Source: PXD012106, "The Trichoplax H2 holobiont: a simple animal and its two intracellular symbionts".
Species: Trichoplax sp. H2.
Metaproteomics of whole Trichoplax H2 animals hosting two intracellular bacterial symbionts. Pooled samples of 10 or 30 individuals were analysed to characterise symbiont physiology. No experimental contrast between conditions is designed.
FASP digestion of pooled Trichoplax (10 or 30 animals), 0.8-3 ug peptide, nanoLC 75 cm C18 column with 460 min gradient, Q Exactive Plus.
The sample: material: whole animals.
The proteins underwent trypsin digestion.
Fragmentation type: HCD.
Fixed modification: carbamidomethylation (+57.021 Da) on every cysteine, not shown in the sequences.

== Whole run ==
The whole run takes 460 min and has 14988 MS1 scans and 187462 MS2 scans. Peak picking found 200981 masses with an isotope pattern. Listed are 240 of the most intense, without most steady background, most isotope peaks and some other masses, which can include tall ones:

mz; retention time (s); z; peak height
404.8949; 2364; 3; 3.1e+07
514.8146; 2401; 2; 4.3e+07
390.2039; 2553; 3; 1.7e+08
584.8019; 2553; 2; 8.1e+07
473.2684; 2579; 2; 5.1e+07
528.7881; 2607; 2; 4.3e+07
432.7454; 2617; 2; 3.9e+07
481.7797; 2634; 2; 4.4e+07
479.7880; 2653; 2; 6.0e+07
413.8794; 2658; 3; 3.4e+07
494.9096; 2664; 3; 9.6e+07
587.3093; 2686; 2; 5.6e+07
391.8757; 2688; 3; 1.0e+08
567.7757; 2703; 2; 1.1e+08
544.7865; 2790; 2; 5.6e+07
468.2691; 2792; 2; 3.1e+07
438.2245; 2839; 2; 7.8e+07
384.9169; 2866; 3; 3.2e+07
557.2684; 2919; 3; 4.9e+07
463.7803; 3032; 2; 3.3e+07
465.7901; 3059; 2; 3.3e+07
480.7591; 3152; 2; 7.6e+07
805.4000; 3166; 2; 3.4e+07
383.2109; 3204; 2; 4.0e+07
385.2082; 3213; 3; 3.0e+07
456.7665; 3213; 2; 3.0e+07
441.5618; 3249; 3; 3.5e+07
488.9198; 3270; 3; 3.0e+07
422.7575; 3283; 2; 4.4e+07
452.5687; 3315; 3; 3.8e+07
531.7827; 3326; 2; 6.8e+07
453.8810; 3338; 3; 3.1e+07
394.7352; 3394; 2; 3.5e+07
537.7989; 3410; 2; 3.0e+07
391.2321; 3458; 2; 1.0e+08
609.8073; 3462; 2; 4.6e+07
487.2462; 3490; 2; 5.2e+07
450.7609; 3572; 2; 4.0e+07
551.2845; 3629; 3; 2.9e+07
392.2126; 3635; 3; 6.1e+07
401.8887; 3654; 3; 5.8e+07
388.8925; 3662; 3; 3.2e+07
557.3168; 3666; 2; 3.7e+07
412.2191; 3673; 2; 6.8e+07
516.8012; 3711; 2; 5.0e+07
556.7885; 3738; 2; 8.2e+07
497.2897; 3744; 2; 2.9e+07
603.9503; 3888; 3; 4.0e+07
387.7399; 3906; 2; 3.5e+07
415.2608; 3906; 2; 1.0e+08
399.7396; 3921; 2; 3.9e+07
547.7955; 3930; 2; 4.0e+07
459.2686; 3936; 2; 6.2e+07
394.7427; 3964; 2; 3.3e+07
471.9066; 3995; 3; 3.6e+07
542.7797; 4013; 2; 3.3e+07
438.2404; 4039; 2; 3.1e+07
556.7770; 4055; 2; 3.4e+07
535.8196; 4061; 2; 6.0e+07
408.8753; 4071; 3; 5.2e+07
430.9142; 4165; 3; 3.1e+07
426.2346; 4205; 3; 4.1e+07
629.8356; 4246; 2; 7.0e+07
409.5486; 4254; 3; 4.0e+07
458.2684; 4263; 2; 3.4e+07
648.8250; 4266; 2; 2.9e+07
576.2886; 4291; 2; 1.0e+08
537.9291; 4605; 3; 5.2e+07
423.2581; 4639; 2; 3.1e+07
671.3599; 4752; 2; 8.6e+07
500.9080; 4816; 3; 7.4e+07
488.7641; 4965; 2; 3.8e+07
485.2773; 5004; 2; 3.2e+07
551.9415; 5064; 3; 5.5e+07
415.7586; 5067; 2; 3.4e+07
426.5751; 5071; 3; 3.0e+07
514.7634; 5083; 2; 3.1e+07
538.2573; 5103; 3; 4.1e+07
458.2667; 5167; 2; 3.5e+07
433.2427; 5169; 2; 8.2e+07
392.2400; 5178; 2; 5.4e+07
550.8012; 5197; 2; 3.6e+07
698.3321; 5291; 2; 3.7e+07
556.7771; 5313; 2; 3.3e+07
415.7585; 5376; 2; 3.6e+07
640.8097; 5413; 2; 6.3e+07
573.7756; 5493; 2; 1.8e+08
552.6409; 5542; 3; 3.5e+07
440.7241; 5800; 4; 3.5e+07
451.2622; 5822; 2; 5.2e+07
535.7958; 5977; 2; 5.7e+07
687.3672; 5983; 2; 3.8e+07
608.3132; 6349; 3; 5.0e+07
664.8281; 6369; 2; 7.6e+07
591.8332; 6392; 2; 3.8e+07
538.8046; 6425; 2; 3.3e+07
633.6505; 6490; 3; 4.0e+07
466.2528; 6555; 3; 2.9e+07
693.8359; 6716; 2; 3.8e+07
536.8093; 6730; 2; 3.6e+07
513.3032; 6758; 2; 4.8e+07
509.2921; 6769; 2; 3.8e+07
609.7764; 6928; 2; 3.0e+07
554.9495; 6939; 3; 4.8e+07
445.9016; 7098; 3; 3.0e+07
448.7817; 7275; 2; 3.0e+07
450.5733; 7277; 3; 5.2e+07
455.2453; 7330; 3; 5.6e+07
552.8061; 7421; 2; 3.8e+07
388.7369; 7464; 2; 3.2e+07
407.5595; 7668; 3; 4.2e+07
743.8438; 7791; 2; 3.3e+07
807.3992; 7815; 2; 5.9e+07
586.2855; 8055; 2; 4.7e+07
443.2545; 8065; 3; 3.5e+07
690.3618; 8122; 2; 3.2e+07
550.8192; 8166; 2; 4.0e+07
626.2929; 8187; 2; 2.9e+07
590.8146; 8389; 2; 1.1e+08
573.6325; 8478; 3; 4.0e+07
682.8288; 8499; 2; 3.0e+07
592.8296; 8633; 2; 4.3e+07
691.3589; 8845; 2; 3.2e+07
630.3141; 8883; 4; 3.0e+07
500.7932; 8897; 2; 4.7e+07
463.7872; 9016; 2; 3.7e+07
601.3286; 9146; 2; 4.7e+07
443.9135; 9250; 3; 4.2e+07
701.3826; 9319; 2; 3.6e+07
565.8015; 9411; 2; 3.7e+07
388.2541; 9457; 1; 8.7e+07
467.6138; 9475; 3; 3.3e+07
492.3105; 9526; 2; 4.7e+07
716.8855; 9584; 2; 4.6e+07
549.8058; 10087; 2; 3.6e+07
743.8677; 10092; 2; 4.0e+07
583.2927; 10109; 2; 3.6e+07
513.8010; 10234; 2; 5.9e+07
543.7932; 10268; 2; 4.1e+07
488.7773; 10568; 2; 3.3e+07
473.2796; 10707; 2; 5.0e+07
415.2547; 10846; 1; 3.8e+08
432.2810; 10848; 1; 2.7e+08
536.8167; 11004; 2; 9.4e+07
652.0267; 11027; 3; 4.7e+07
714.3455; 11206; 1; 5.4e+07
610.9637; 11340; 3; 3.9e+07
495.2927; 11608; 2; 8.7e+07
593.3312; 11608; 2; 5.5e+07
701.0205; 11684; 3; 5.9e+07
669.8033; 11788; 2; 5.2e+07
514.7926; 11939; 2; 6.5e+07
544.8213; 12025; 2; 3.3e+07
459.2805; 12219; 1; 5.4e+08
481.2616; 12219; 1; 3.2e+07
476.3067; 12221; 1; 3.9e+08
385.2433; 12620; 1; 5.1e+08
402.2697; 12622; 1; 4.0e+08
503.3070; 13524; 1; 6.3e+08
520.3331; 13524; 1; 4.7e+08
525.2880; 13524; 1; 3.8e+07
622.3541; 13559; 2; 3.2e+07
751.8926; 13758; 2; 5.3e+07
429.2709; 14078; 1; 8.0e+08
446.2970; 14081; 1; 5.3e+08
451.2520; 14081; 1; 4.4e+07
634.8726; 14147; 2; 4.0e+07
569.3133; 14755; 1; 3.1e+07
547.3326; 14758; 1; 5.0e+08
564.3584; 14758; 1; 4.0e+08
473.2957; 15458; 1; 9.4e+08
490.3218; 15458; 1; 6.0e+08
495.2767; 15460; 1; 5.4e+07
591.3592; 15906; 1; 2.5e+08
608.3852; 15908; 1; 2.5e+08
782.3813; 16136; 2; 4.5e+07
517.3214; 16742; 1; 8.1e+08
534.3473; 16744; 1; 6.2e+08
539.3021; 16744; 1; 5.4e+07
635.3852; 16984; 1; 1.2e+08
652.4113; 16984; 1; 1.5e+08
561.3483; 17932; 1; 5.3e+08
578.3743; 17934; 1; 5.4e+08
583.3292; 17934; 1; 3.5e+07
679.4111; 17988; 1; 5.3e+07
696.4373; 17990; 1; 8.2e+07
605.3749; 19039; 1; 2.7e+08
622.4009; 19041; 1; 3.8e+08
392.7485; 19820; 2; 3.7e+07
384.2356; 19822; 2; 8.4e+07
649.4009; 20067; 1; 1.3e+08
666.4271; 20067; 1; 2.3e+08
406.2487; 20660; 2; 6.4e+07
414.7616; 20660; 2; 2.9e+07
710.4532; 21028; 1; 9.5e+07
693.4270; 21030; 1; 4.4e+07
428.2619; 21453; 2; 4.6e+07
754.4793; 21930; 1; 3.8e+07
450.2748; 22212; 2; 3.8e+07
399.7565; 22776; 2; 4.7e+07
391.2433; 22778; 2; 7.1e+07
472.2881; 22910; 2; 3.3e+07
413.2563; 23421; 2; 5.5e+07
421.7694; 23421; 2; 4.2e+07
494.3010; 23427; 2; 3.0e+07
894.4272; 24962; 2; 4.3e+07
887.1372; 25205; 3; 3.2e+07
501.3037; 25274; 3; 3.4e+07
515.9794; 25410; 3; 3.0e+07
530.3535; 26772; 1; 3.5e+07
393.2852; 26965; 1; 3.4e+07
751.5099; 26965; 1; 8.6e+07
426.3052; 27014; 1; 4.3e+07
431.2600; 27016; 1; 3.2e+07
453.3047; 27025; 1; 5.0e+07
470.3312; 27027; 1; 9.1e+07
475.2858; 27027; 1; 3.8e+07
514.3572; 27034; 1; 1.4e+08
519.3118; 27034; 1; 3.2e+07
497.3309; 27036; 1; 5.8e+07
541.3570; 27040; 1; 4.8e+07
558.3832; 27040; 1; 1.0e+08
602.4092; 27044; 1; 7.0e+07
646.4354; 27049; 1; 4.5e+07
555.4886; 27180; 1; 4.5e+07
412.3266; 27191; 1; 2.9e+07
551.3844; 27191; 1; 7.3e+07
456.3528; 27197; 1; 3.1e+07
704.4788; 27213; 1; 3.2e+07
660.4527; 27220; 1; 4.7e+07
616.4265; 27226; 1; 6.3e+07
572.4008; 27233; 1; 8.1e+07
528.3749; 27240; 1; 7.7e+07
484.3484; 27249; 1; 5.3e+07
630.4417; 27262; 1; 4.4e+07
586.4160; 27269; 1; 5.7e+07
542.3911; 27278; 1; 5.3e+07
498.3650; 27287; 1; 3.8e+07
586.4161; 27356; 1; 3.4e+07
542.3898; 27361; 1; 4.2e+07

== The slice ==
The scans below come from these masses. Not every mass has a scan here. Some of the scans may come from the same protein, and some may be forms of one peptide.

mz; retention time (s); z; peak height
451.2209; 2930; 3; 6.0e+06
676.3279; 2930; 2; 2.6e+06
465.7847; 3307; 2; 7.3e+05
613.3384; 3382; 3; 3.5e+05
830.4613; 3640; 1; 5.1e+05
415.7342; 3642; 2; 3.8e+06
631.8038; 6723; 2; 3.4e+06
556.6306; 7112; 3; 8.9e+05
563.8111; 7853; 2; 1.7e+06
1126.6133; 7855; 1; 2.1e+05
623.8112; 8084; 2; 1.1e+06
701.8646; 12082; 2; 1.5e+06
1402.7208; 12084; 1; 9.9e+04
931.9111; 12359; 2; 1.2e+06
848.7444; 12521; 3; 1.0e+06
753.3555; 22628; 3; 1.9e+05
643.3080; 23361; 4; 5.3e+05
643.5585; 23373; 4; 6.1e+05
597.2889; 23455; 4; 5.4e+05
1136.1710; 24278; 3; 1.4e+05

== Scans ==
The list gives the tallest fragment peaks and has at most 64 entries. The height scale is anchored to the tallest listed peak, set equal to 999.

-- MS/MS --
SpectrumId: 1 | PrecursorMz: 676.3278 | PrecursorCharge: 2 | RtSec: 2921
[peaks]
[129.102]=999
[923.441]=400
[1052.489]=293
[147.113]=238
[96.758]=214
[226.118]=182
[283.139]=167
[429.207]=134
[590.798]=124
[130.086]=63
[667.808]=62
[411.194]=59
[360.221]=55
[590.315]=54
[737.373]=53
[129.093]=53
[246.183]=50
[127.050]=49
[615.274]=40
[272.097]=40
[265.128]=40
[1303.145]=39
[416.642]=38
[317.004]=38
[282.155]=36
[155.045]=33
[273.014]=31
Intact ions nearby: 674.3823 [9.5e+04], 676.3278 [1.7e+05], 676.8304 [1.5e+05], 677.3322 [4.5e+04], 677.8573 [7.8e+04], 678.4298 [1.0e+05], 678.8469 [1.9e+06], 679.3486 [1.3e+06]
Fragment assignments: y1 +K at 147.113; y2 +V at 246.183; y3 +N at 360.221; y5 +ET at 590.315; y6 +F at 737.373; y8 +GE at 923.441; y9 +E at 1052.489; y10^2 +K at 590.798; b4 at 429.207; b6 +GE at 615.274; y1-H2O at 129.102; y1-NH3 at 130.086; b2-NH3 at 155.045; b3-H2O at 282.155; b3-NH3 at 283.139; b4-H2O at 411.194; parent-NH3^2 at 667.808
Candidate sequences:
1. GNKEGEFETNVK 99%
From: SCP domain-containing protein (TRIADDRAFT_63799, B3RTD2, Trichoplax adhaerens)

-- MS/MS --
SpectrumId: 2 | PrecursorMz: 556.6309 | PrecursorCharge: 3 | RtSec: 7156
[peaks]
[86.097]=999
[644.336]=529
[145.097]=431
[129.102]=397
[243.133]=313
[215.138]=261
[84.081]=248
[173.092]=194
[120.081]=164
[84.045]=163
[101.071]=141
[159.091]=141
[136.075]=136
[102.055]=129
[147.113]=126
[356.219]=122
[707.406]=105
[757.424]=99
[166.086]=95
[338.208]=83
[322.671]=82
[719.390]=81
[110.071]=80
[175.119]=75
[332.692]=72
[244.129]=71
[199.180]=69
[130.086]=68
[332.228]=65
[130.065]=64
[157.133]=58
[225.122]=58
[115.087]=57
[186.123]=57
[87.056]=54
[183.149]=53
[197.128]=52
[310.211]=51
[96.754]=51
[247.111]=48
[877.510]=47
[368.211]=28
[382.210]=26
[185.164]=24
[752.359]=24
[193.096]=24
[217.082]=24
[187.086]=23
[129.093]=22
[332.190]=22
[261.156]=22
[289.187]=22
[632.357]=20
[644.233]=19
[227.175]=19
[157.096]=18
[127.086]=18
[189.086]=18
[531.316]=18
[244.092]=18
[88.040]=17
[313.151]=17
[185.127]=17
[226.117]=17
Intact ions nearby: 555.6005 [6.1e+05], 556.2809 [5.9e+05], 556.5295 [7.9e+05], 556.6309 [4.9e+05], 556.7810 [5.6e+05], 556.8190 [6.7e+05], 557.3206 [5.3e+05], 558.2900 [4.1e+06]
Fragment assignments: y1 +K at 147.113; y3 +AA at 289.187; y3^2 at 145.097; y5 +EL at 531.316; y6 +T at 632.357; y7 +S at 719.390; b7^2 at 382.210; y1-H2O at 129.102; y1-NH3 at 130.086; imm E-H2O at 84.045; imm K-NH3 at 84.081; imm L/I at 86.097; imm E at 102.055; imm H at 110.071; imm W at 159.091
Candidate sequences:
1. HKSEPLAWSTELAAK 90%
From: SCP domain-containing protein (TRIADDRAFT_63799, B3RTD2, Trichoplax adhaerens)

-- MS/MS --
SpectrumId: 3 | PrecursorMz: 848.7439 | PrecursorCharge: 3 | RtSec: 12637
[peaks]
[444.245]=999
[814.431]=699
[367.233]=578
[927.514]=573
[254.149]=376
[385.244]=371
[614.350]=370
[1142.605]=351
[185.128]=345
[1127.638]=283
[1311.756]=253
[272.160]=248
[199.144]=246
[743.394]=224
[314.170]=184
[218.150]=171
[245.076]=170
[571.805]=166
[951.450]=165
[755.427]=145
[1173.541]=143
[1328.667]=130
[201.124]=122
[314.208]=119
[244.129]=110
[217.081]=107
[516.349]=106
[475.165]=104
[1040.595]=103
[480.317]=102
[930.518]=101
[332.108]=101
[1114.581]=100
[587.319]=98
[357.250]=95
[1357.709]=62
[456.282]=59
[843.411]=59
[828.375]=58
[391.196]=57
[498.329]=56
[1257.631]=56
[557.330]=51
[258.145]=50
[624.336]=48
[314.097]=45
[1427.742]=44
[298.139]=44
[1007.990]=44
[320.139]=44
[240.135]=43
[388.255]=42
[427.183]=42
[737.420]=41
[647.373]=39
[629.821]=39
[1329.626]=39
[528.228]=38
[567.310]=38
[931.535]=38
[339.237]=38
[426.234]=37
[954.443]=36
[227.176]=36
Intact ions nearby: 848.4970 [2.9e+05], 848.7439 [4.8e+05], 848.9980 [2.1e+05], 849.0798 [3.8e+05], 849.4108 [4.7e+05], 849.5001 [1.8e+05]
Fragment assignments: y3 +LQK at 388.255; y4 +K at 516.349; y8 at 930.518; y10 +PD at 1142.605; y10^2 at 571.805; y11 +D at 1257.631; y12 +A at 1328.667; y13 +V at 1427.742; y15^2 +EE at 843.411; y17^2 +TD at 951.450; y18^2 +I at 1007.990; y21^2 +DES at 1173.541; b2 +VV at 199.144; b3 +D at 314.170; y2-NH3 at 258.145; y5-NH3 at 614.350; internal-DES-H2O at 314.097; internal-DES at 332.108; internal-TDEE at 475.165
Candidate sequences:
1. VVDESITDEEVADPDGELDKLQK 99%
From: SCP domain-containing protein (TRIADDRAFT_63799, B3RTD2, Trichoplax adhaerens)

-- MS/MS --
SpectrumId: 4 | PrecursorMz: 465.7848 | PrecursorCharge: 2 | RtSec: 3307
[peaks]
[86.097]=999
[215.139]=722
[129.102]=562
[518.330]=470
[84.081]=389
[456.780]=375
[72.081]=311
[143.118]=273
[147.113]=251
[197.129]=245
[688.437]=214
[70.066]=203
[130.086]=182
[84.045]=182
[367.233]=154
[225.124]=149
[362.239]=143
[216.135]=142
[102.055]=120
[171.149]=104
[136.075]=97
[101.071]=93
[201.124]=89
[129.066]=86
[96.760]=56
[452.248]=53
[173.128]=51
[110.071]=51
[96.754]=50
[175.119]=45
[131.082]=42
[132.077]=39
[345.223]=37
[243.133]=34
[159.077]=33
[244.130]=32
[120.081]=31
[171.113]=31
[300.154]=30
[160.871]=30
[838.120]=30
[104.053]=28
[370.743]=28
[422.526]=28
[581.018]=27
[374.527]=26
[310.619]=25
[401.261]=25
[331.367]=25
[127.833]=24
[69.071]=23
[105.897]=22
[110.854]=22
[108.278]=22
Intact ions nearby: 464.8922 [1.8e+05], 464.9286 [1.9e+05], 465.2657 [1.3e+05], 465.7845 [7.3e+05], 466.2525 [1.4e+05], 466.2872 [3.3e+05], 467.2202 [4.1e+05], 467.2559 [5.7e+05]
Fragment assignments: y1 +K at 147.113; y3 +SK at 362.239; y5 +GV at 518.330; y7 +GI at 688.437; y8^2 +I at 401.261; b2 +EI at 243.133; b3 +G at 300.154; y1-H2O at 129.102; y1-NH3 at 130.086; b2-H2O at 225.124; b5-H2O at 452.248; a1 at 102.055; a2 at 215.139; parent-H2O^2 at 456.780; internal-IG-CO at 143.118; internal-IG at 171.113; internal-SK at 216.135; internal-GVS at 244.130; imm V at 72.081; imm E-H2O at 84.045; imm K-NH3 at 84.081; imm L/I at 86.097
Candidate sequences:
1. EIGIGVSKK 85%
2. another sequence or form 15%
From: SCP domain-containing protein (TRIADDRAFT_63799, B3RTD2, Trichoplax adhaerens)

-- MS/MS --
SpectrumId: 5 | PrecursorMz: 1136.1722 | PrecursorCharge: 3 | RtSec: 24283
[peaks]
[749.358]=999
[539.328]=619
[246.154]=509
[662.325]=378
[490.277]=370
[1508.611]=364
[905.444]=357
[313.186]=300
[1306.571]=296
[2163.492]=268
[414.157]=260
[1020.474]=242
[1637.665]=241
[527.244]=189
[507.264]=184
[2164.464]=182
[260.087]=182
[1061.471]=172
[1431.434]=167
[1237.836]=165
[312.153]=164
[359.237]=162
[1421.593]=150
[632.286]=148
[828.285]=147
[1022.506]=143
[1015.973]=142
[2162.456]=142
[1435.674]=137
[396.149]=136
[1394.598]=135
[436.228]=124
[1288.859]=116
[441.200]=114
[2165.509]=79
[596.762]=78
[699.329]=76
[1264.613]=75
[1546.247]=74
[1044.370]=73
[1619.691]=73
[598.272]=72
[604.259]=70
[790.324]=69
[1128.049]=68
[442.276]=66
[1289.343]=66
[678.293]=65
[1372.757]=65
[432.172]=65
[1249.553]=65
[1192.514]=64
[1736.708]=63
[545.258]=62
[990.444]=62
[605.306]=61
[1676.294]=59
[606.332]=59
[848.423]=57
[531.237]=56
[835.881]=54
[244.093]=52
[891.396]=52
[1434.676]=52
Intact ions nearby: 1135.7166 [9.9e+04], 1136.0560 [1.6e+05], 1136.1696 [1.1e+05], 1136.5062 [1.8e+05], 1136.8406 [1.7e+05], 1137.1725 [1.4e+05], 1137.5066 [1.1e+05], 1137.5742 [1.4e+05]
Fragment assignments: y2 +AR at 246.154; y3 +I at 359.237; y4 +M at 490.277; y5 +D at 605.306; y6 +G at 662.325; y7 +S at 749.358; y8 +V at 848.423; y9 +G at 905.444; y10 +D at 1020.474; y12 +ND at 1249.553; y13 +G at 1306.571; y14 +D at 1421.593; y15 +S at 1508.611; y16 +E at 1637.665; y17 +V at 1736.708; b11 at 1192.514; b13 +AM at 1394.598; internal-SDG at 260.087; internal-PVD at 312.153; internal-PVDEY at 604.259
Candidate sequences:
1. TTPVDEYGESLAMYLVESDGNDDGVSGDMIAR 99%
From: SCP domain-containing protein (TRIADDRAFT_63799, B3RTD2, Trichoplax adhaerens)

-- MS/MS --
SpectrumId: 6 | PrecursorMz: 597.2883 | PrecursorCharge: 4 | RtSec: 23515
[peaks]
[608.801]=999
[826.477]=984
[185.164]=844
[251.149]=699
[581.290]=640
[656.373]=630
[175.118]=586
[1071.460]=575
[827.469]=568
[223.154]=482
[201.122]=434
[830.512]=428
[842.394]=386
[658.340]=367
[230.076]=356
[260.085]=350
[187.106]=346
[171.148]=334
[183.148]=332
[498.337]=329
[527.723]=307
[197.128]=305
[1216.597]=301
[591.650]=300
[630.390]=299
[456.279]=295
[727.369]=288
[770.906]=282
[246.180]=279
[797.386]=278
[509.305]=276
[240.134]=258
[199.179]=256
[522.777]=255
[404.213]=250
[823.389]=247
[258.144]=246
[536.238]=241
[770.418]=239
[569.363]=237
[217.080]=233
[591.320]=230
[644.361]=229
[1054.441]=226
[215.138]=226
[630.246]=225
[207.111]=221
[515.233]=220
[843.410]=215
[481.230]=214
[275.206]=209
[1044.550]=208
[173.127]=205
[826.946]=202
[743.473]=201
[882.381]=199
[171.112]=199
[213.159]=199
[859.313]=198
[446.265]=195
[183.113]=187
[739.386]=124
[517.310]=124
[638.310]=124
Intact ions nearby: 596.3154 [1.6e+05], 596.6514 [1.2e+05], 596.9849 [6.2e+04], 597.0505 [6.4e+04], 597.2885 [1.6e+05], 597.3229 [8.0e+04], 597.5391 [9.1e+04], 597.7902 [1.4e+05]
Fragment assignments: y2 +KK at 275.206; y4 +SF at 509.305; y5 +F at 656.373; y7 +GI at 826.477; y9 +SM at 1044.550; y9^2 at 522.777; y11 +GD at 1216.597; y11^2 at 608.801; y12^2 +V at 658.340; b2 +VI at 213.159; b6 at 727.369; b7 +D at 842.394; b9 +ND at 1071.460; b9^2 at 536.238; b9-NH3 at 1054.441; b9-NH3^2 at 527.723; a2 at 185.164; internal-GDS at 260.085
Candidate sequences:
1. VIRNDEDNDVGDSMGIFSFKK 99%
From: SCP domain-containing protein (TRIADDRAFT_63799, B3RTD2, Trichoplax adhaerens)

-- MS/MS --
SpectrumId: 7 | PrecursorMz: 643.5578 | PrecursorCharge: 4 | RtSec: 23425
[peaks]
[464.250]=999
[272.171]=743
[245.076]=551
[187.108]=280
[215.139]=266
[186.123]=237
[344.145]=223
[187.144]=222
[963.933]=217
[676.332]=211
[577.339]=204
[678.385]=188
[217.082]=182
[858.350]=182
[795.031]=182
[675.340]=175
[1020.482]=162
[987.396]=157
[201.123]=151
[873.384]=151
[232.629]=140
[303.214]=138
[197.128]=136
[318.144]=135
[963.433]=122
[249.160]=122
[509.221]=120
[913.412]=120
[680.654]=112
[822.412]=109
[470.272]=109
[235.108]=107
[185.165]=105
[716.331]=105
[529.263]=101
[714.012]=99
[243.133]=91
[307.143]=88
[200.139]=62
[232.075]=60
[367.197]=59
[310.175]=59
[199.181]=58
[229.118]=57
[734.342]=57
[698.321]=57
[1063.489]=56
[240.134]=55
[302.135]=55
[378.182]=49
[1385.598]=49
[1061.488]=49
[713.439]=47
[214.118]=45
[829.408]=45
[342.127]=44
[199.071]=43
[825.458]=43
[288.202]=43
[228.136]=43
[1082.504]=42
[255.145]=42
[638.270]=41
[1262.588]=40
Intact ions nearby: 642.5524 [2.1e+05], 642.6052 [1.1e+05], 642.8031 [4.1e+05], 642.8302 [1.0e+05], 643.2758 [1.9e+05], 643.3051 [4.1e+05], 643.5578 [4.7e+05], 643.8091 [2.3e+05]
Fragment assignments: y2 +YK at 310.175; y3 +G at 367.197; y4 +P at 464.250; y4^2 at 232.629; y5 +L at 577.339; y6 +T at 678.385; y7 +F at 825.458; b5 at 529.263; b6 +F at 676.332; b12^2 at 734.342; b14^2 +YD at 873.384; b9-H2O at 1063.489; internal-PGY at 318.144
Candidate sequences:
1. KVADDFYNQKEEYDFTLPGYK selected as M+1 90%
From: SCP domain-containing protein (TRIADDRAFT_63799, B3RTD2, Trichoplax adhaerens)

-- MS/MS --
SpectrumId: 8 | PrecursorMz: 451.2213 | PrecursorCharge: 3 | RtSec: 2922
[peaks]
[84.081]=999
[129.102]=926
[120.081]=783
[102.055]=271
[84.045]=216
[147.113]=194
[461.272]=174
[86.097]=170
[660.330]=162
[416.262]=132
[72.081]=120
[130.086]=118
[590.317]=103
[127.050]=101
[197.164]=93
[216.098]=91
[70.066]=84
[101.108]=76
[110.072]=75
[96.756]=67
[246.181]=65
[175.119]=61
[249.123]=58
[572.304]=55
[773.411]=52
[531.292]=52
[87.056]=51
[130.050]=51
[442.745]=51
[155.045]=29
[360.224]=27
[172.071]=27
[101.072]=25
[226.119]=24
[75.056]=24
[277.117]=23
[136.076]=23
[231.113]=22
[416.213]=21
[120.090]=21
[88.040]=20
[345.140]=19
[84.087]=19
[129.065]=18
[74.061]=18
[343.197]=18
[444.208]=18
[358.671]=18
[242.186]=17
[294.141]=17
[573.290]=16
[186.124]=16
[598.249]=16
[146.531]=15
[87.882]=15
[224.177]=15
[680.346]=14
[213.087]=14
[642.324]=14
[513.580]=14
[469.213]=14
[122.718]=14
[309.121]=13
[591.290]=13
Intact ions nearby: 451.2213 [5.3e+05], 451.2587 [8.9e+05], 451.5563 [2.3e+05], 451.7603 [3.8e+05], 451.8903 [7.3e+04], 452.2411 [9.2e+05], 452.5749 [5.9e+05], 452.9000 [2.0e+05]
Same neutral mass as scan 1, at another charge and at about the same time. Shared peaks include that scan's y1, y2, y3 and y5.
Fragment assignments: y1 +K at 147.113; y1^2 at 74.061; y2 +V at 246.181; y3 +N at 360.224; y4 +T at 461.272; y5 +E at 590.317; b2 +GN at 172.071; y1-H2O at 129.102; y1-NH3 at 130.086; y3-NH3 at 343.197; y5-H2O at 572.304; y5-NH3 at 573.290; b2-NH3 at 155.045; b6-NH3 at 598.249; internal-ETN at 345.140; internal-KEGE at 444.208; imm V at 72.081; imm E-H2O at 84.045; imm K-NH3 at 84.081; imm N at 87.056; imm K at 101.108; imm E at 102.055; imm F at 120.081
Candidate sequences:
1. GNKEGEFETNVK 99%
From: SCP domain-containing protein (TRIADDRAFT_63799, B3RTD2, Trichoplax adhaerens)
Probable second peptide in the scan: KIEDLGAR (2+), giving y1 at 175.119; b2 at 242.186; y4 at 416.262; y5 at 531.292; y6 at 660.330; y7 at 773.411

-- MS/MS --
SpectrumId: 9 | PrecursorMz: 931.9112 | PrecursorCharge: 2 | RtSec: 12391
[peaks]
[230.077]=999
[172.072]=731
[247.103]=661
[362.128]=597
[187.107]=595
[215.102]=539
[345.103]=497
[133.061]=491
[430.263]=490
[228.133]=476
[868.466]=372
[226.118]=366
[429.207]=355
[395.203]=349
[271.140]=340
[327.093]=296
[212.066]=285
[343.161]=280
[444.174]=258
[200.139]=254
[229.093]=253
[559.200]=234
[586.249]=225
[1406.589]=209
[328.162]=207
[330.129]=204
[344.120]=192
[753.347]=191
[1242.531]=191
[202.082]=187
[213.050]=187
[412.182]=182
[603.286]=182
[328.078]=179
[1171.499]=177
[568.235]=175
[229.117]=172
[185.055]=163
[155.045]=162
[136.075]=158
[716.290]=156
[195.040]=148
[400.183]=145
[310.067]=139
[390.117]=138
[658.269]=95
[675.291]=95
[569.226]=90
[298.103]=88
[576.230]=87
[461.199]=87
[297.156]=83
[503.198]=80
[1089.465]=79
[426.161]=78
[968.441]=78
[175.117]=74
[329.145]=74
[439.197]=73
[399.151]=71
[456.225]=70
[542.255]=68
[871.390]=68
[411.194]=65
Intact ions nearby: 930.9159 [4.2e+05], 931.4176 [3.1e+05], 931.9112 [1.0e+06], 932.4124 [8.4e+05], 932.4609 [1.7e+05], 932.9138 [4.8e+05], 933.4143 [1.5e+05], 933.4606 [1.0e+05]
Fragment assignments: y1 +N at 133.061; y2 +N at 247.103; y3 +D at 362.128; y4 +V at 461.199; y5 +D at 576.230; y6 +V at 675.291; b2 +GN at 172.072; b3 +V at 271.140; b4 +E at 400.183; b6 +GE at 586.249; b10 at 1089.465; y2-H2O at 229.093; y2-NH3 at 230.077; y3-H2O at 344.120; y3-NH3 at 345.103; y4-NH3 at 444.174; y5-NH3 at 559.200; y6-NH3 at 658.269; y8-NH3 at 871.390; b2-NH3 at 155.045; b5-H2O at 439.197; b6-H2O at 568.235; b6-NH3 at 569.226; b7-NH3 at 716.290; b11-NH3 at 1171.499; internal-VD-CO at 187.107; internal-VD at 215.102; internal-VE at 229.117; internal-NNV at 328.162; internal-VDN at 329.145; internal-DVD at 330.129; internal-NVE at 343.161
Candidate sequences:
1. GNVEGEFQNNVVDVDNN 99%
From: SCP domain-containing protein (TRIADDRAFT_63799, B3RTD2, Trichoplax adhaerens)

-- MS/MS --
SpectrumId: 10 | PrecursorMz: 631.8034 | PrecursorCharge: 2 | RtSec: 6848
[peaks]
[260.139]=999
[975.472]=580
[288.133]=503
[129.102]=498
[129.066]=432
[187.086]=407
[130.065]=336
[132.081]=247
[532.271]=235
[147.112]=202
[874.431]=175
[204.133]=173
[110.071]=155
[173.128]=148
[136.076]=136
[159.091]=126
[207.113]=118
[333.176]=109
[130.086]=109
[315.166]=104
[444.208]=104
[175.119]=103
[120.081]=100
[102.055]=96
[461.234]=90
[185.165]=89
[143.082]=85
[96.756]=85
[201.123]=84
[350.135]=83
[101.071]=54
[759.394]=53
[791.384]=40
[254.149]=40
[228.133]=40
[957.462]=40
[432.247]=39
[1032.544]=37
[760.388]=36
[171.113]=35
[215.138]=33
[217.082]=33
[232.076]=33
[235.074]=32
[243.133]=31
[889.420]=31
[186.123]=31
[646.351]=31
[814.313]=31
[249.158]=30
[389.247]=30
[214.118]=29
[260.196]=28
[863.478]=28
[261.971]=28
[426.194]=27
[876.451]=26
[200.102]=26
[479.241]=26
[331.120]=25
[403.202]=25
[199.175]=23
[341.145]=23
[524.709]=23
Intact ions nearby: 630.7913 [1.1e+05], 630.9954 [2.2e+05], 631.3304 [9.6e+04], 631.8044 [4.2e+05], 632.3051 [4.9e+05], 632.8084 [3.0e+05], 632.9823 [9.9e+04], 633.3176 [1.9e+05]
Fragment assignments: y1 +K at 147.112; y2 +G at 204.133; y3 +E at 333.176; y4 +Q at 461.234; y5 +A at 532.271; y7 +NI at 759.394; y8 +D at 874.431; y9 +T at 975.472; b2 +TW at 288.133; y1-H2O at 129.102; y1-NH3 at 130.086; y2-H2O at 186.123; y3-H2O at 315.166; y4-NH3 at 444.208; y9-H2O at 957.462; a2 at 260.139; internal-AQ at 200.102; internal-TD at 217.082; internal-NI at 228.133; imm Q at 101.071; imm E at 102.055; imm W at 159.091
Candidate sequences:
1. TWTDNIAQEGK 99%
From: SCP domain-containing protein (TRIADDRAFT_63799, B3RTD2, Trichoplax adhaerens)

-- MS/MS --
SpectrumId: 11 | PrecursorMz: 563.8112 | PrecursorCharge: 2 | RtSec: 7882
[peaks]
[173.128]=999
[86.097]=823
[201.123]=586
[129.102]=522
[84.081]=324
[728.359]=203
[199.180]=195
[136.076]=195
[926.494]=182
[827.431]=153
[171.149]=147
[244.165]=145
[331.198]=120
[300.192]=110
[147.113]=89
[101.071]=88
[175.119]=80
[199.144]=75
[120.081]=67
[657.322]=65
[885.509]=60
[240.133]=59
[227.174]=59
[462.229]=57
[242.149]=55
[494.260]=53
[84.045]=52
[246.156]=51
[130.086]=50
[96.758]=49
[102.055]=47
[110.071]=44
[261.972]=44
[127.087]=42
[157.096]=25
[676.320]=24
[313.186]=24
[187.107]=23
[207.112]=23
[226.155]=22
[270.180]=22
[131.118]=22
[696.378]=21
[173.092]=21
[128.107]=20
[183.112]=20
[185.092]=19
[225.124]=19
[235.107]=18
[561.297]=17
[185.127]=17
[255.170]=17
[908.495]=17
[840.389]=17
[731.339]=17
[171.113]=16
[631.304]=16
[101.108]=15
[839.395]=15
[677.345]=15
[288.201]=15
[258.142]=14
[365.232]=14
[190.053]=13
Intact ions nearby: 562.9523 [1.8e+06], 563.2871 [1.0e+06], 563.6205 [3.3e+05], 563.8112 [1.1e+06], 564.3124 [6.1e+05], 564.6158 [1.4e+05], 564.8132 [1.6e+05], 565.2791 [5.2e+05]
Fragment assignments: y1 +K at 147.113; y2 +P at 244.165; y3 +S at 331.198; y4 +Y at 494.260; y5 +Y at 657.322; y6 +A at 728.359; y7 +V at 827.431; y8 +V at 926.494; b2 +TV at 201.123; b3 +V at 300.192; y1-H2O at 129.102; y1-NH3 at 130.086; y2-H2O at 226.155; y3-H2O at 313.186; y8-H2O at 908.495; b2-H2O at 183.112; a2 at 173.128; internal-SP-CO at 157.096; internal-VA at 171.113; internal-VV-CO at 171.149; internal-SP at 185.092; internal-VV at 199.144; internal-AY-CO at 207.112; internal-AY at 235.107; internal-VVA at 270.180; imm K-NH3 at 84.081; imm K at 101.108; imm Y at 136.076
Candidate sequences:
1. TVVVAYYSPK 99%
From: SCP domain-containing protein (TRIADDRAFT_63799, B3RTD2, Trichoplax adhaerens)

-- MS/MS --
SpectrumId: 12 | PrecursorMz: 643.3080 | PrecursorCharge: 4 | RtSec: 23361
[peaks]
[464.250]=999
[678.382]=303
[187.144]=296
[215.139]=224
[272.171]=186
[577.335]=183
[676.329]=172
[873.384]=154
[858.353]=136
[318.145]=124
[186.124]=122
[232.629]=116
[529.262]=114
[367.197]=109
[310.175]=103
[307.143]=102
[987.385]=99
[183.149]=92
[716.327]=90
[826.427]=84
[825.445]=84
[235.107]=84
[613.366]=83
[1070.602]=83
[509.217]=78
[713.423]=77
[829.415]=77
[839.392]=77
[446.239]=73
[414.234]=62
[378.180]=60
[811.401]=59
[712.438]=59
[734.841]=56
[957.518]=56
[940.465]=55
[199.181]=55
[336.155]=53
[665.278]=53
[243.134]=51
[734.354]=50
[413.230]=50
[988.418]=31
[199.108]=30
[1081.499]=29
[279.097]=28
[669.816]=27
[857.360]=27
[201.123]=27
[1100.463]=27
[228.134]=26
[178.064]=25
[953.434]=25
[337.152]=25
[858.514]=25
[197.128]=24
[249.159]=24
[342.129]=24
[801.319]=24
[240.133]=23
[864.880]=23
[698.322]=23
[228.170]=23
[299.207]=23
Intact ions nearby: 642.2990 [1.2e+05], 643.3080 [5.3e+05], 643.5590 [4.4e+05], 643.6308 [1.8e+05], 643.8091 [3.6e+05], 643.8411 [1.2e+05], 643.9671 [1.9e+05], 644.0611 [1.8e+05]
Fragment assignments: y2 +YK at 310.175; y3 +G at 367.197; y4 +P at 464.250; y4^2 at 232.629; y5 +L at 577.335; y6 +T at 678.382; y7 +F at 825.445; y7^2 at 413.230; b2 +KV at 228.170; b3 +A at 299.207; b4 +D at 414.234; b5 +D at 529.262; b6 +F at 676.329; b7 +Y at 839.392; b8 +N at 953.434; b9 +Q at 1081.499; b11^2 +KE at 669.816; b14^2 +EYD at 873.384; y4-H2O at 446.239; b4-NH3^2 at 199.108; b14-NH3^2 at 864.880; a7 at 811.401; internal-TL-CO at 187.144; internal-TL-H2O at 197.128; internal-TL at 215.139; internal-YD at 279.097; internal-PGY at 318.145
Candidate sequences:
1. KVADDFYNQKEEYDFTLPGYK 99%
From: SCP domain-containing protein (TRIADDRAFT_63799, B3RTD2, Trichoplax adhaerens)

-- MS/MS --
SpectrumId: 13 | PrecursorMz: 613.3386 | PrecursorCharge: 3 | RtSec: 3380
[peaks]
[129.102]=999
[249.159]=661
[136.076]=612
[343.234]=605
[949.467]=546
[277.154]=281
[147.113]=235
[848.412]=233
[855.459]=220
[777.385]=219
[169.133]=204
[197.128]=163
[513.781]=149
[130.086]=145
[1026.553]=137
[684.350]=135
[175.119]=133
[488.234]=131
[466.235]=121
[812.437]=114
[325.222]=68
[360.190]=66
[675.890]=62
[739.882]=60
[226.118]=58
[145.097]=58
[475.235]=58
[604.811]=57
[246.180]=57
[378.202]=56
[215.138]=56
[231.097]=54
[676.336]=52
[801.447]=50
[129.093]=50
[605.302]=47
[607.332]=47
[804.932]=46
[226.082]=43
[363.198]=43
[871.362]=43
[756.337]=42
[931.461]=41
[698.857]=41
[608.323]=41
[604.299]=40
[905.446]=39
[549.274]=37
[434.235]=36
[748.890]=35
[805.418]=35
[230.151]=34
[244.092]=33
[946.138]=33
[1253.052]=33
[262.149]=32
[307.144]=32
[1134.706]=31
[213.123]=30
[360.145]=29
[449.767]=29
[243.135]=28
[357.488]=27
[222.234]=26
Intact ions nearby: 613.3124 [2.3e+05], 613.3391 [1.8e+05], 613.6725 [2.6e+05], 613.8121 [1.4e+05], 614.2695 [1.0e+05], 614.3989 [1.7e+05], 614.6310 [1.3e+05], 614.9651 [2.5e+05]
Fragment assignments: y1 +K at 147.113; y2 +V at 246.180; y3 +P at 343.234; y8 at 801.447; y10 +PQ at 1026.553; y10^2 at 513.781; y13^2 +PVK at 675.890; y15^2 +EE at 804.932; y16^2 +T at 855.459; b2 +KT at 230.151; b4 +EE at 488.234; b6 +PV at 684.350; b13^2 at 698.857; y1-H2O at 129.102; y1-NH3 at 130.086; y3-H2O at 325.222; b2-NH3 at 213.123; b14-NH3^2 at 739.882; parent-H2O^3 at 607.332
Candidate sequences:
1. KTEEPVKPQASNSVPVK 99%
From: SCP domain-containing protein (TRIADDRAFT_63799, B3RTD2, Trichoplax adhaerens)
Probable second peptide in the scan: YLTATNQATSR (2+), giving y1 at 175.119; y2 at 262.149; b2 at 277.154; y3 at 363.198; b3 at 378.202; y4 at 434.235; y6 at 676.336; y7 at 777.385; y9 at 949.467

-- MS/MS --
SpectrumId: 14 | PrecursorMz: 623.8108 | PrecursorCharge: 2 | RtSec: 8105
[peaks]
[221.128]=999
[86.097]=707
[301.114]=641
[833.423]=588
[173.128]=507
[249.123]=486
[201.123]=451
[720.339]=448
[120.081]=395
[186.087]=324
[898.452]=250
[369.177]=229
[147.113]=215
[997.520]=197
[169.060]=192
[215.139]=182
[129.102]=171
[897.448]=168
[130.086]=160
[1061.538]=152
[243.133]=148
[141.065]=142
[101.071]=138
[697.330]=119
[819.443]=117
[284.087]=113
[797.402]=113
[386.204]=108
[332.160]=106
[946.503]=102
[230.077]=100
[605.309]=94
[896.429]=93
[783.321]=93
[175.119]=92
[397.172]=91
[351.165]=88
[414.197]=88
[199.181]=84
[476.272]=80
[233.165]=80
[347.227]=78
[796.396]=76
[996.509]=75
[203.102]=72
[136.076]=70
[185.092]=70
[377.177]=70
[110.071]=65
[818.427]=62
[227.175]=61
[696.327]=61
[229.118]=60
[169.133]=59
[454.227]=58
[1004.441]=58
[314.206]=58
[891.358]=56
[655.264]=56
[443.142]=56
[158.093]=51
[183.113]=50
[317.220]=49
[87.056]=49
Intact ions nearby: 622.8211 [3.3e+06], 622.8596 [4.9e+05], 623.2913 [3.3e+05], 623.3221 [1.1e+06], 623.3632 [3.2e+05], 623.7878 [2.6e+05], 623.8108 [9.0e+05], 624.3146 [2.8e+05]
Fragment assignments: y1 +K at 147.113; y3 +SI at 347.227; y4 +E at 476.272; y5 +E at 605.309; y6 +D at 720.339; y7 +I at 833.423; y8 +L at 946.503; y9 +D at 1061.538; b2 +AN at 186.087; b3 +D at 301.114; b4 +L at 414.197; y1-H2O at 129.102; y1-NH3 at 130.086; b2-NH3 at 169.060; b3-NH3 at 284.087; b4-NH3 at 397.172; a2 at 158.093; a4 at 386.204; imm L/I at 86.097; imm N at 87.056
Candidate sequences:
1. ANDLIDEESIK 99%
From: SCP domain-containing protein (TRIADDRAFT_63799, B3RTD2, Trichoplax adhaerens)

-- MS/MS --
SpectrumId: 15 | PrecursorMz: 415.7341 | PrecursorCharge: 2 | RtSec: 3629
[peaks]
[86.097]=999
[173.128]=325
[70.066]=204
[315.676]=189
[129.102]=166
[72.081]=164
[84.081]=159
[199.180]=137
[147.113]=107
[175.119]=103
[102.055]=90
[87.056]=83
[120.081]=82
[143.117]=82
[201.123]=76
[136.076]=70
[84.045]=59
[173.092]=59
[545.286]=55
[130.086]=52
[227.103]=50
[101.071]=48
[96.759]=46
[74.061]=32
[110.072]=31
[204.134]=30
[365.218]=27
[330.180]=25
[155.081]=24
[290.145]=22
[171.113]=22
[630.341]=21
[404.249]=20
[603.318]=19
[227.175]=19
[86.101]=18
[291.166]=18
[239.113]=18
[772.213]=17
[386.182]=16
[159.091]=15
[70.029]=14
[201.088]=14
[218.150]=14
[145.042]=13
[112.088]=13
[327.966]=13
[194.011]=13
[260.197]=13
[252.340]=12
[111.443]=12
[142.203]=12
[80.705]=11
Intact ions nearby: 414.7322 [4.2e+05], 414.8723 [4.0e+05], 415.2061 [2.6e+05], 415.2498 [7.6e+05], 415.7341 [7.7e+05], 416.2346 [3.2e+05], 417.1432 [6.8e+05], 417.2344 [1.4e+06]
Fragment assignments: y1 +K at 147.113; y2 +G at 204.134; y3 +S at 291.166; y4 +I at 404.249; y6 +PE at 630.341; y6^2 at 315.676; b2 +TV at 201.123; y1-H2O at 129.102; y1-NH3 at 130.086; a1 at 74.061; a2 at 173.128; internal-PE at 227.103; imm P at 70.066; imm V at 72.081; imm E-H2O at 84.045; imm K-NH3 at 84.081; imm L/I at 86.097; imm E at 102.055
Candidate sequences:
1. TVPEISGK 99%
From: SCP domain-containing protein (TRIADDRAFT_63799, B3RTD2, Trichoplax adhaerens)

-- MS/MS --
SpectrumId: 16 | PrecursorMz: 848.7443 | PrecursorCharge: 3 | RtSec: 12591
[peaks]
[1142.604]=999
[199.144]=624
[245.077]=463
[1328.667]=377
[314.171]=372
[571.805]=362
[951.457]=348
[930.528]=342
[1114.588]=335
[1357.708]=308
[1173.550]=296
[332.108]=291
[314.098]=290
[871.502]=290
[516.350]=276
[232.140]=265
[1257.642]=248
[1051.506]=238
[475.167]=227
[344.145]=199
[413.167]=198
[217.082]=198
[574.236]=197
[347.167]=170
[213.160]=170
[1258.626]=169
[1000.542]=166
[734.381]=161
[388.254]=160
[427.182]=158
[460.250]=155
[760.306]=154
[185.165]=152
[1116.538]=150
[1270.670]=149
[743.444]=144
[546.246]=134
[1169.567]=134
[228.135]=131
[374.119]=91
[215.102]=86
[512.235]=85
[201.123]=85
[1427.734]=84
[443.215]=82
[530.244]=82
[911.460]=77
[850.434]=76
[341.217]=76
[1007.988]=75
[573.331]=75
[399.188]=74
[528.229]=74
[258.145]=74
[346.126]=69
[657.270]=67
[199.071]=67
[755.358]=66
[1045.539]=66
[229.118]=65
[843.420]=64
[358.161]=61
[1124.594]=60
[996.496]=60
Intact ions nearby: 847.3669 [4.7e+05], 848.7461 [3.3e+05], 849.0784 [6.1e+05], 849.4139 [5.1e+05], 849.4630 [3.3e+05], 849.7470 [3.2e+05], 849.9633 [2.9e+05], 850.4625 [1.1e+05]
Same precursor as scan 3. The peaks in common include that scan's y10^2, y11, y12, y13, y15^2, y17^2, y18^2 and y21^2.
Fragment assignments: y3 +LQK at 388.254; y4 +K at 516.350; y8 at 930.528; y9 +D at 1045.539; y10 +P at 1142.604; y10^2 at 571.805; y11 +D at 1257.642; y12 +A at 1328.667; y13 +V at 1427.734; y15^2 +EE at 843.420; y17^2 +TD at 951.457; y18^2 +I at 1007.988; y19^2 +S at 1051.506; y21^2 +DE at 1173.550; b2 +VV at 199.144; b3 +D at 314.171; b4 +E at 443.215; b5 +S at 530.244; y2-NH3 at 258.145; y10-H2O at 1124.594; b5-H2O at 512.235; internal-ES-H2O at 199.071; internal-SI at 201.123; internal-VD at 215.102; internal-ES at 217.082; internal-EV at 229.118; internal-DE at 245.077; internal-DES-H2O at 314.098; internal-DES at 332.108; internal-VDE at 344.145; internal-TDE at 346.126; internal-EEV at 358.161; internal-DEE at 374.119; internal-TDEE at 475.167
Candidate sequences:
1. VVDESITDEEVADPDGELDKLQK 99%
From: SCP domain-containing protein (TRIADDRAFT_63799, B3RTD2, Trichoplax adhaerens)
Probable second peptide in the scan: LVQSGVNEGAGLILDGR (2+), giving b2 at 213.160; y2 at 232.140; b3 at 341.217; y3 at 347.167; y4 at 460.250; y5 at 573.331; y7 at 743.444; y9 at 871.502; y10 at 1000.542; y11 at 1114.588; y13 at 1270.670; y14 at 1357.708

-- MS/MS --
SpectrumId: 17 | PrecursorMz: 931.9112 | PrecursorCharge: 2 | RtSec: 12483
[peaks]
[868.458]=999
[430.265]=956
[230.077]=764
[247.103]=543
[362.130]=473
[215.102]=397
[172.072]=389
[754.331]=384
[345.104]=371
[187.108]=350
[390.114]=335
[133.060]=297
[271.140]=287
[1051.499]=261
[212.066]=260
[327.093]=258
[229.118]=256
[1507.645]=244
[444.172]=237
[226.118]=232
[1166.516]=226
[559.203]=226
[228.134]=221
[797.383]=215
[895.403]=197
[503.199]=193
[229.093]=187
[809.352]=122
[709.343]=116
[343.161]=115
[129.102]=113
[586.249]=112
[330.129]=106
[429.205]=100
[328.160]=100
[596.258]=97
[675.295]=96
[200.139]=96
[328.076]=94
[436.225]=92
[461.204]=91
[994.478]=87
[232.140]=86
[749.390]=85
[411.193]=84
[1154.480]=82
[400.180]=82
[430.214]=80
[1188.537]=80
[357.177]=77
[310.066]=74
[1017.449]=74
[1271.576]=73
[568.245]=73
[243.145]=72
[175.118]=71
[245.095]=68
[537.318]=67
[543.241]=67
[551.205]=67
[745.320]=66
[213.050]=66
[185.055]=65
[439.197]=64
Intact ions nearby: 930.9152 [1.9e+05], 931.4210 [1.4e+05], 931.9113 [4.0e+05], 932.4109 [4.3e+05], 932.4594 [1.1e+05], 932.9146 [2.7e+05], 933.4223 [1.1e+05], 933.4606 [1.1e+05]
The same precursor as scan 9, but 2 min later. Shared peaks include scan 9's b3, b4, b6, y1, y2, y3, y4 and y6.
Fragment assignments: y1 +N at 133.060; y2 +N at 247.103; y3 +D at 362.130; y4 +V at 461.204; y6 +VD at 675.295; b2 +GN at 172.072; b3 +V at 271.140; b4 +E at 400.180; b6 +GE at 586.249; b11 at 1188.537; y2-H2O at 229.093; y2-NH3 at 230.077; y3-NH3 at 345.104; y4-NH3 at 444.172; y5-NH3 at 559.203; b5-H2O at 439.197; b6-H2O at 568.245; a3 at 243.145; internal-NNV at 328.160; internal-DVD at 330.129; internal-NVE at 343.161
Candidate sequences:
1. GNVEGEFQNNVVDVDNN 99%
From: SCP domain-containing protein (TRIADDRAFT_63799, B3RTD2, Trichoplax adhaerens)

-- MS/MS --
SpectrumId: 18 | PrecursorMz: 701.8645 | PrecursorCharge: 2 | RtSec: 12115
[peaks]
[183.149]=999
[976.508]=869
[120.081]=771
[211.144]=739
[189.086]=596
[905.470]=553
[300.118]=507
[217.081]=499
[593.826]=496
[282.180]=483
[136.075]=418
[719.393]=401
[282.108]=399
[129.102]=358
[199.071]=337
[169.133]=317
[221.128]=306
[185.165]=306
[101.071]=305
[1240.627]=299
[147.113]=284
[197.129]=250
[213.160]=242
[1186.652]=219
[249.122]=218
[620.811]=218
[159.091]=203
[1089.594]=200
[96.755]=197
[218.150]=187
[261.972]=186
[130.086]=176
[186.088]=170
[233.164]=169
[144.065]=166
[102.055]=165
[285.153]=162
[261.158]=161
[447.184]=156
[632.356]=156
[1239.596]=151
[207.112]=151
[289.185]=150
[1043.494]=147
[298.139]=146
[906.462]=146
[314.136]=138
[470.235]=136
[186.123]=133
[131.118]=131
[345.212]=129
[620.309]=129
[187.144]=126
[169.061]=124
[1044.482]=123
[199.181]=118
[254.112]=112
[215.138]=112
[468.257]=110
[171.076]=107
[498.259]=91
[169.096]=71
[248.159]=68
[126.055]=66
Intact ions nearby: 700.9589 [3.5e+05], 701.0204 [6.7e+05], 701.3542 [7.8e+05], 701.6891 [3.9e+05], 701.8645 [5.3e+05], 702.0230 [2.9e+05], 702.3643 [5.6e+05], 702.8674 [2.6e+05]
Against scan 2, the neutral mass is about 265.16 Da lighter. Shared peaks include that scan's y1, y3, y6 and y7.
Fragment assignments: y1 +K at 147.113; y2 +A at 218.150; y3 +A at 289.185; y6 +TEL at 632.356; y7 +S at 719.393; y8 +W at 905.470; y9 +A at 976.508; y10 +L at 1089.594; y11 +P at 1186.652; y11^2 at 593.826; b2 +SE at 217.081; b3 +P at 314.136; b5 +LA at 498.259; y1-H2O at 129.102; y1-NH3 at 130.086; b2-H2O at 199.071; a2 at 189.086; internal-PLA at 282.180; internal-PLAW at 468.257; imm E at 102.055; imm W at 159.091
Candidate sequences:
1. SEPLAWSTELAAK 99%
From: SCP domain-containing protein (TRIADDRAFT_63799, B3RTD2, Trichoplax adhaerens)

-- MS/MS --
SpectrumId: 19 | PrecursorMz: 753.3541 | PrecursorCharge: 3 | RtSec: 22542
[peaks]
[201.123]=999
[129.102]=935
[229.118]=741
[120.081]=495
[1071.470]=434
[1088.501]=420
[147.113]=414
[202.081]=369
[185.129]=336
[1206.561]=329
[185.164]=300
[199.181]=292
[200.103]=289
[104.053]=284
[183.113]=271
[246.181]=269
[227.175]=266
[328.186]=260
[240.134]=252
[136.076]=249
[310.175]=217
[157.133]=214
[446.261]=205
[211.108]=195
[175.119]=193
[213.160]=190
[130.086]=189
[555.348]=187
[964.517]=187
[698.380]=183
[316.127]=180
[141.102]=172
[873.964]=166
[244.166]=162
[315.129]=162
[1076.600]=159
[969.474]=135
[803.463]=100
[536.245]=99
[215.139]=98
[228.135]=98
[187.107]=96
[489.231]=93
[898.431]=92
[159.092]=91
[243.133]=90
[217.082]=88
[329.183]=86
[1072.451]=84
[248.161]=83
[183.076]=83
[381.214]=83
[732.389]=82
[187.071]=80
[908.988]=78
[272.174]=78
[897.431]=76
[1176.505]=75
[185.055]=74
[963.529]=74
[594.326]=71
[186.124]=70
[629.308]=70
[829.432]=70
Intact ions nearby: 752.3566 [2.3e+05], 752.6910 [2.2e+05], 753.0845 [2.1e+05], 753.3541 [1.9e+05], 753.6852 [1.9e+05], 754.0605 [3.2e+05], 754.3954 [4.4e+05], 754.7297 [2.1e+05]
Against scan 6, this peptide measures about 128.08 Da lighter. Shared peaks include that scan's b2, b9 and b9^2. Moved by the same mass: scan 6's y4 to 381.214 (y3 here), y7 to 698.380 (y6 here), y11 to 1088.501 (y10 here).
Fragment assignments: y1 +K at 147.113; y3 +SF at 381.214; y6 +GIF at 698.380; y7 +M at 829.432; y10 +GDS at 1088.501; b2 +VI at 213.160; b9 at 1071.470; b9^2 at 536.245; y1-H2O at 129.102; y1-NH3 at 130.086; a2 at 185.164; imm M at 104.053; imm F at 120.081
Candidate sequences:
1. VIRNDEDNDVGDSMGIFSFK 90%
From: SCP domain-containing protein (TRIADDRAFT_63799, B3RTD2, Trichoplax adhaerens)

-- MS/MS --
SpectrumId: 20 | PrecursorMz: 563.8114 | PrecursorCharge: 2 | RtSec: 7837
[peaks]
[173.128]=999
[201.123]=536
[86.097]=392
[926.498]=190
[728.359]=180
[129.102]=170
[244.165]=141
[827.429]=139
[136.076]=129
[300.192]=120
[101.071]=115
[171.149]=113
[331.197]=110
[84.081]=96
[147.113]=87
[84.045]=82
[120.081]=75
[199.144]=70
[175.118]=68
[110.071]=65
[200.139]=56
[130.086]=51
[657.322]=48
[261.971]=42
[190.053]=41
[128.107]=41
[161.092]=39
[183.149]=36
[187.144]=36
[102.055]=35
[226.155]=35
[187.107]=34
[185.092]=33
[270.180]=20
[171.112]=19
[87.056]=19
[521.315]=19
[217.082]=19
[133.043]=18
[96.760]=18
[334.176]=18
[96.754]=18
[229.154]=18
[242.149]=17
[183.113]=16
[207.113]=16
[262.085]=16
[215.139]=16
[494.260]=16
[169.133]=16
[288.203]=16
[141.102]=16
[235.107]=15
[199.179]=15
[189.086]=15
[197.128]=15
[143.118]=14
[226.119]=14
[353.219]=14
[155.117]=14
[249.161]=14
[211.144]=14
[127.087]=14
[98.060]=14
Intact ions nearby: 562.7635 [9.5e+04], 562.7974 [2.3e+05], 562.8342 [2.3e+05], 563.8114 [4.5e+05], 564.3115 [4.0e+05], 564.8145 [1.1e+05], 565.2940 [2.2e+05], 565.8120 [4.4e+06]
Same precursor as scan 11. Shared peaks include scan 11's y1, y2, y3, y4, y5, y6, y7 and y8.
Fragment assignments: y1 +K at 147.113; y2 +P at 244.165; y3 +S at 331.197; y4 +Y at 494.260; y5 +Y at 657.322; y6 +A at 728.359; y7 +V at 827.429; y8 +V at 926.498; b2 +TV at 201.123; b3 +V at 300.192; y1-H2O at 129.102; y1-NH3 at 130.086; y2-H2O at 226.155; b2-H2O at 183.113; a2 at 173.128; internal-VA-CO at 143.118; internal-VA at 171.112; internal-VV-CO at 171.149; internal-SP at 185.092; internal-VV at 199.144; internal-AY-CO at 207.113; internal-AY at 235.107; internal-VVA at 270.180; internal-VAY at 334.176; imm K-NH3 at 84.081; imm Y at 136.076
Candidate sequences:
1. TVVVAYYSPK 99%
From: SCP domain-containing protein (TRIADDRAFT_63799, B3RTD2, Trichoplax adhaerens)

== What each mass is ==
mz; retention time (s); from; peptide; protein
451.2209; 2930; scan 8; GNKEGEFETNVK; SCP domain-containing protein (B3RTD2)
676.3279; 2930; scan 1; GNKEGEFETNVK; SCP domain-containing protein (B3RTD2)
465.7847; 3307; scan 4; EIGIGVSKK; SCP domain-containing protein (B3RTD2)
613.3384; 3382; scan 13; KTEEPVKPQASNSVPVK; SCP domain-containing protein (B3RTD2)
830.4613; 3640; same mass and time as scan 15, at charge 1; TVPEISGK; SCP domain-containing protein (B3RTD2)
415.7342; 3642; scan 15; TVPEISGK; SCP domain-containing protein (B3RTD2)
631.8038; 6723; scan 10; TWTDNIAQEGK; SCP domain-containing protein (B3RTD2)
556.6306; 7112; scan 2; HKSEPLAWSTELAAK; SCP domain-containing protein (B3RTD2)
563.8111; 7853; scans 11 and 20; TVVVAYYSPK; SCP domain-containing protein (B3RTD2)
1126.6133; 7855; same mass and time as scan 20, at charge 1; TVVVAYYSPK; SCP domain-containing protein (B3RTD2)
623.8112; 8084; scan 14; ANDLIDEESIK; SCP domain-containing protein (B3RTD2)
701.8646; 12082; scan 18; SEPLAWSTELAAK; SCP domain-containing protein (B3RTD2)
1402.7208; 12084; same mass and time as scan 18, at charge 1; SEPLAWSTELAAK; SCP domain-containing protein (B3RTD2)
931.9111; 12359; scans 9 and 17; GNVEGEFQNNVVDVDNN; SCP domain-containing protein (B3RTD2)
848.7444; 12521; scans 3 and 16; VVDESITDEEVADPDGELDKLQK; SCP domain-containing protein (B3RTD2)
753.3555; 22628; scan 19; VIRNDEDNDVGDSMGIFSFK; SCP domain-containing protein (B3RTD2)
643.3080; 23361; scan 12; KVADDFYNQKEEYDFTLPGYK; SCP domain-containing protein (B3RTD2)
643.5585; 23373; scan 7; KVADDFYNQKEEYDFTLPGYK selected as M+1; SCP domain-containing protein (B3RTD2)
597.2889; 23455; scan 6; VIRNDEDNDVGDSMGIFSFKK; SCP domain-containing protein (B3RTD2)
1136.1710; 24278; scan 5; TTPVDEYGESLAMYLVESDGNDDGVSGDMIAR; SCP domain-containing protein (B3RTD2)

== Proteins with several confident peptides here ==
- Scans 1, 2, 3, 4, 5, 6, 7, 8, 9, 10, 11, 12, 13, 14, 15, 16, 17, 18, 19 and 20: 15 peptides of SCP domain-containing protein (TRIADDRAFT_63799, B3RTD2, Trichoplax adhaerens). These scans cover residues 26-42, 255-269, 274-316, 372-406, 436-496, 512-520 and 524-550 of its 550 residues.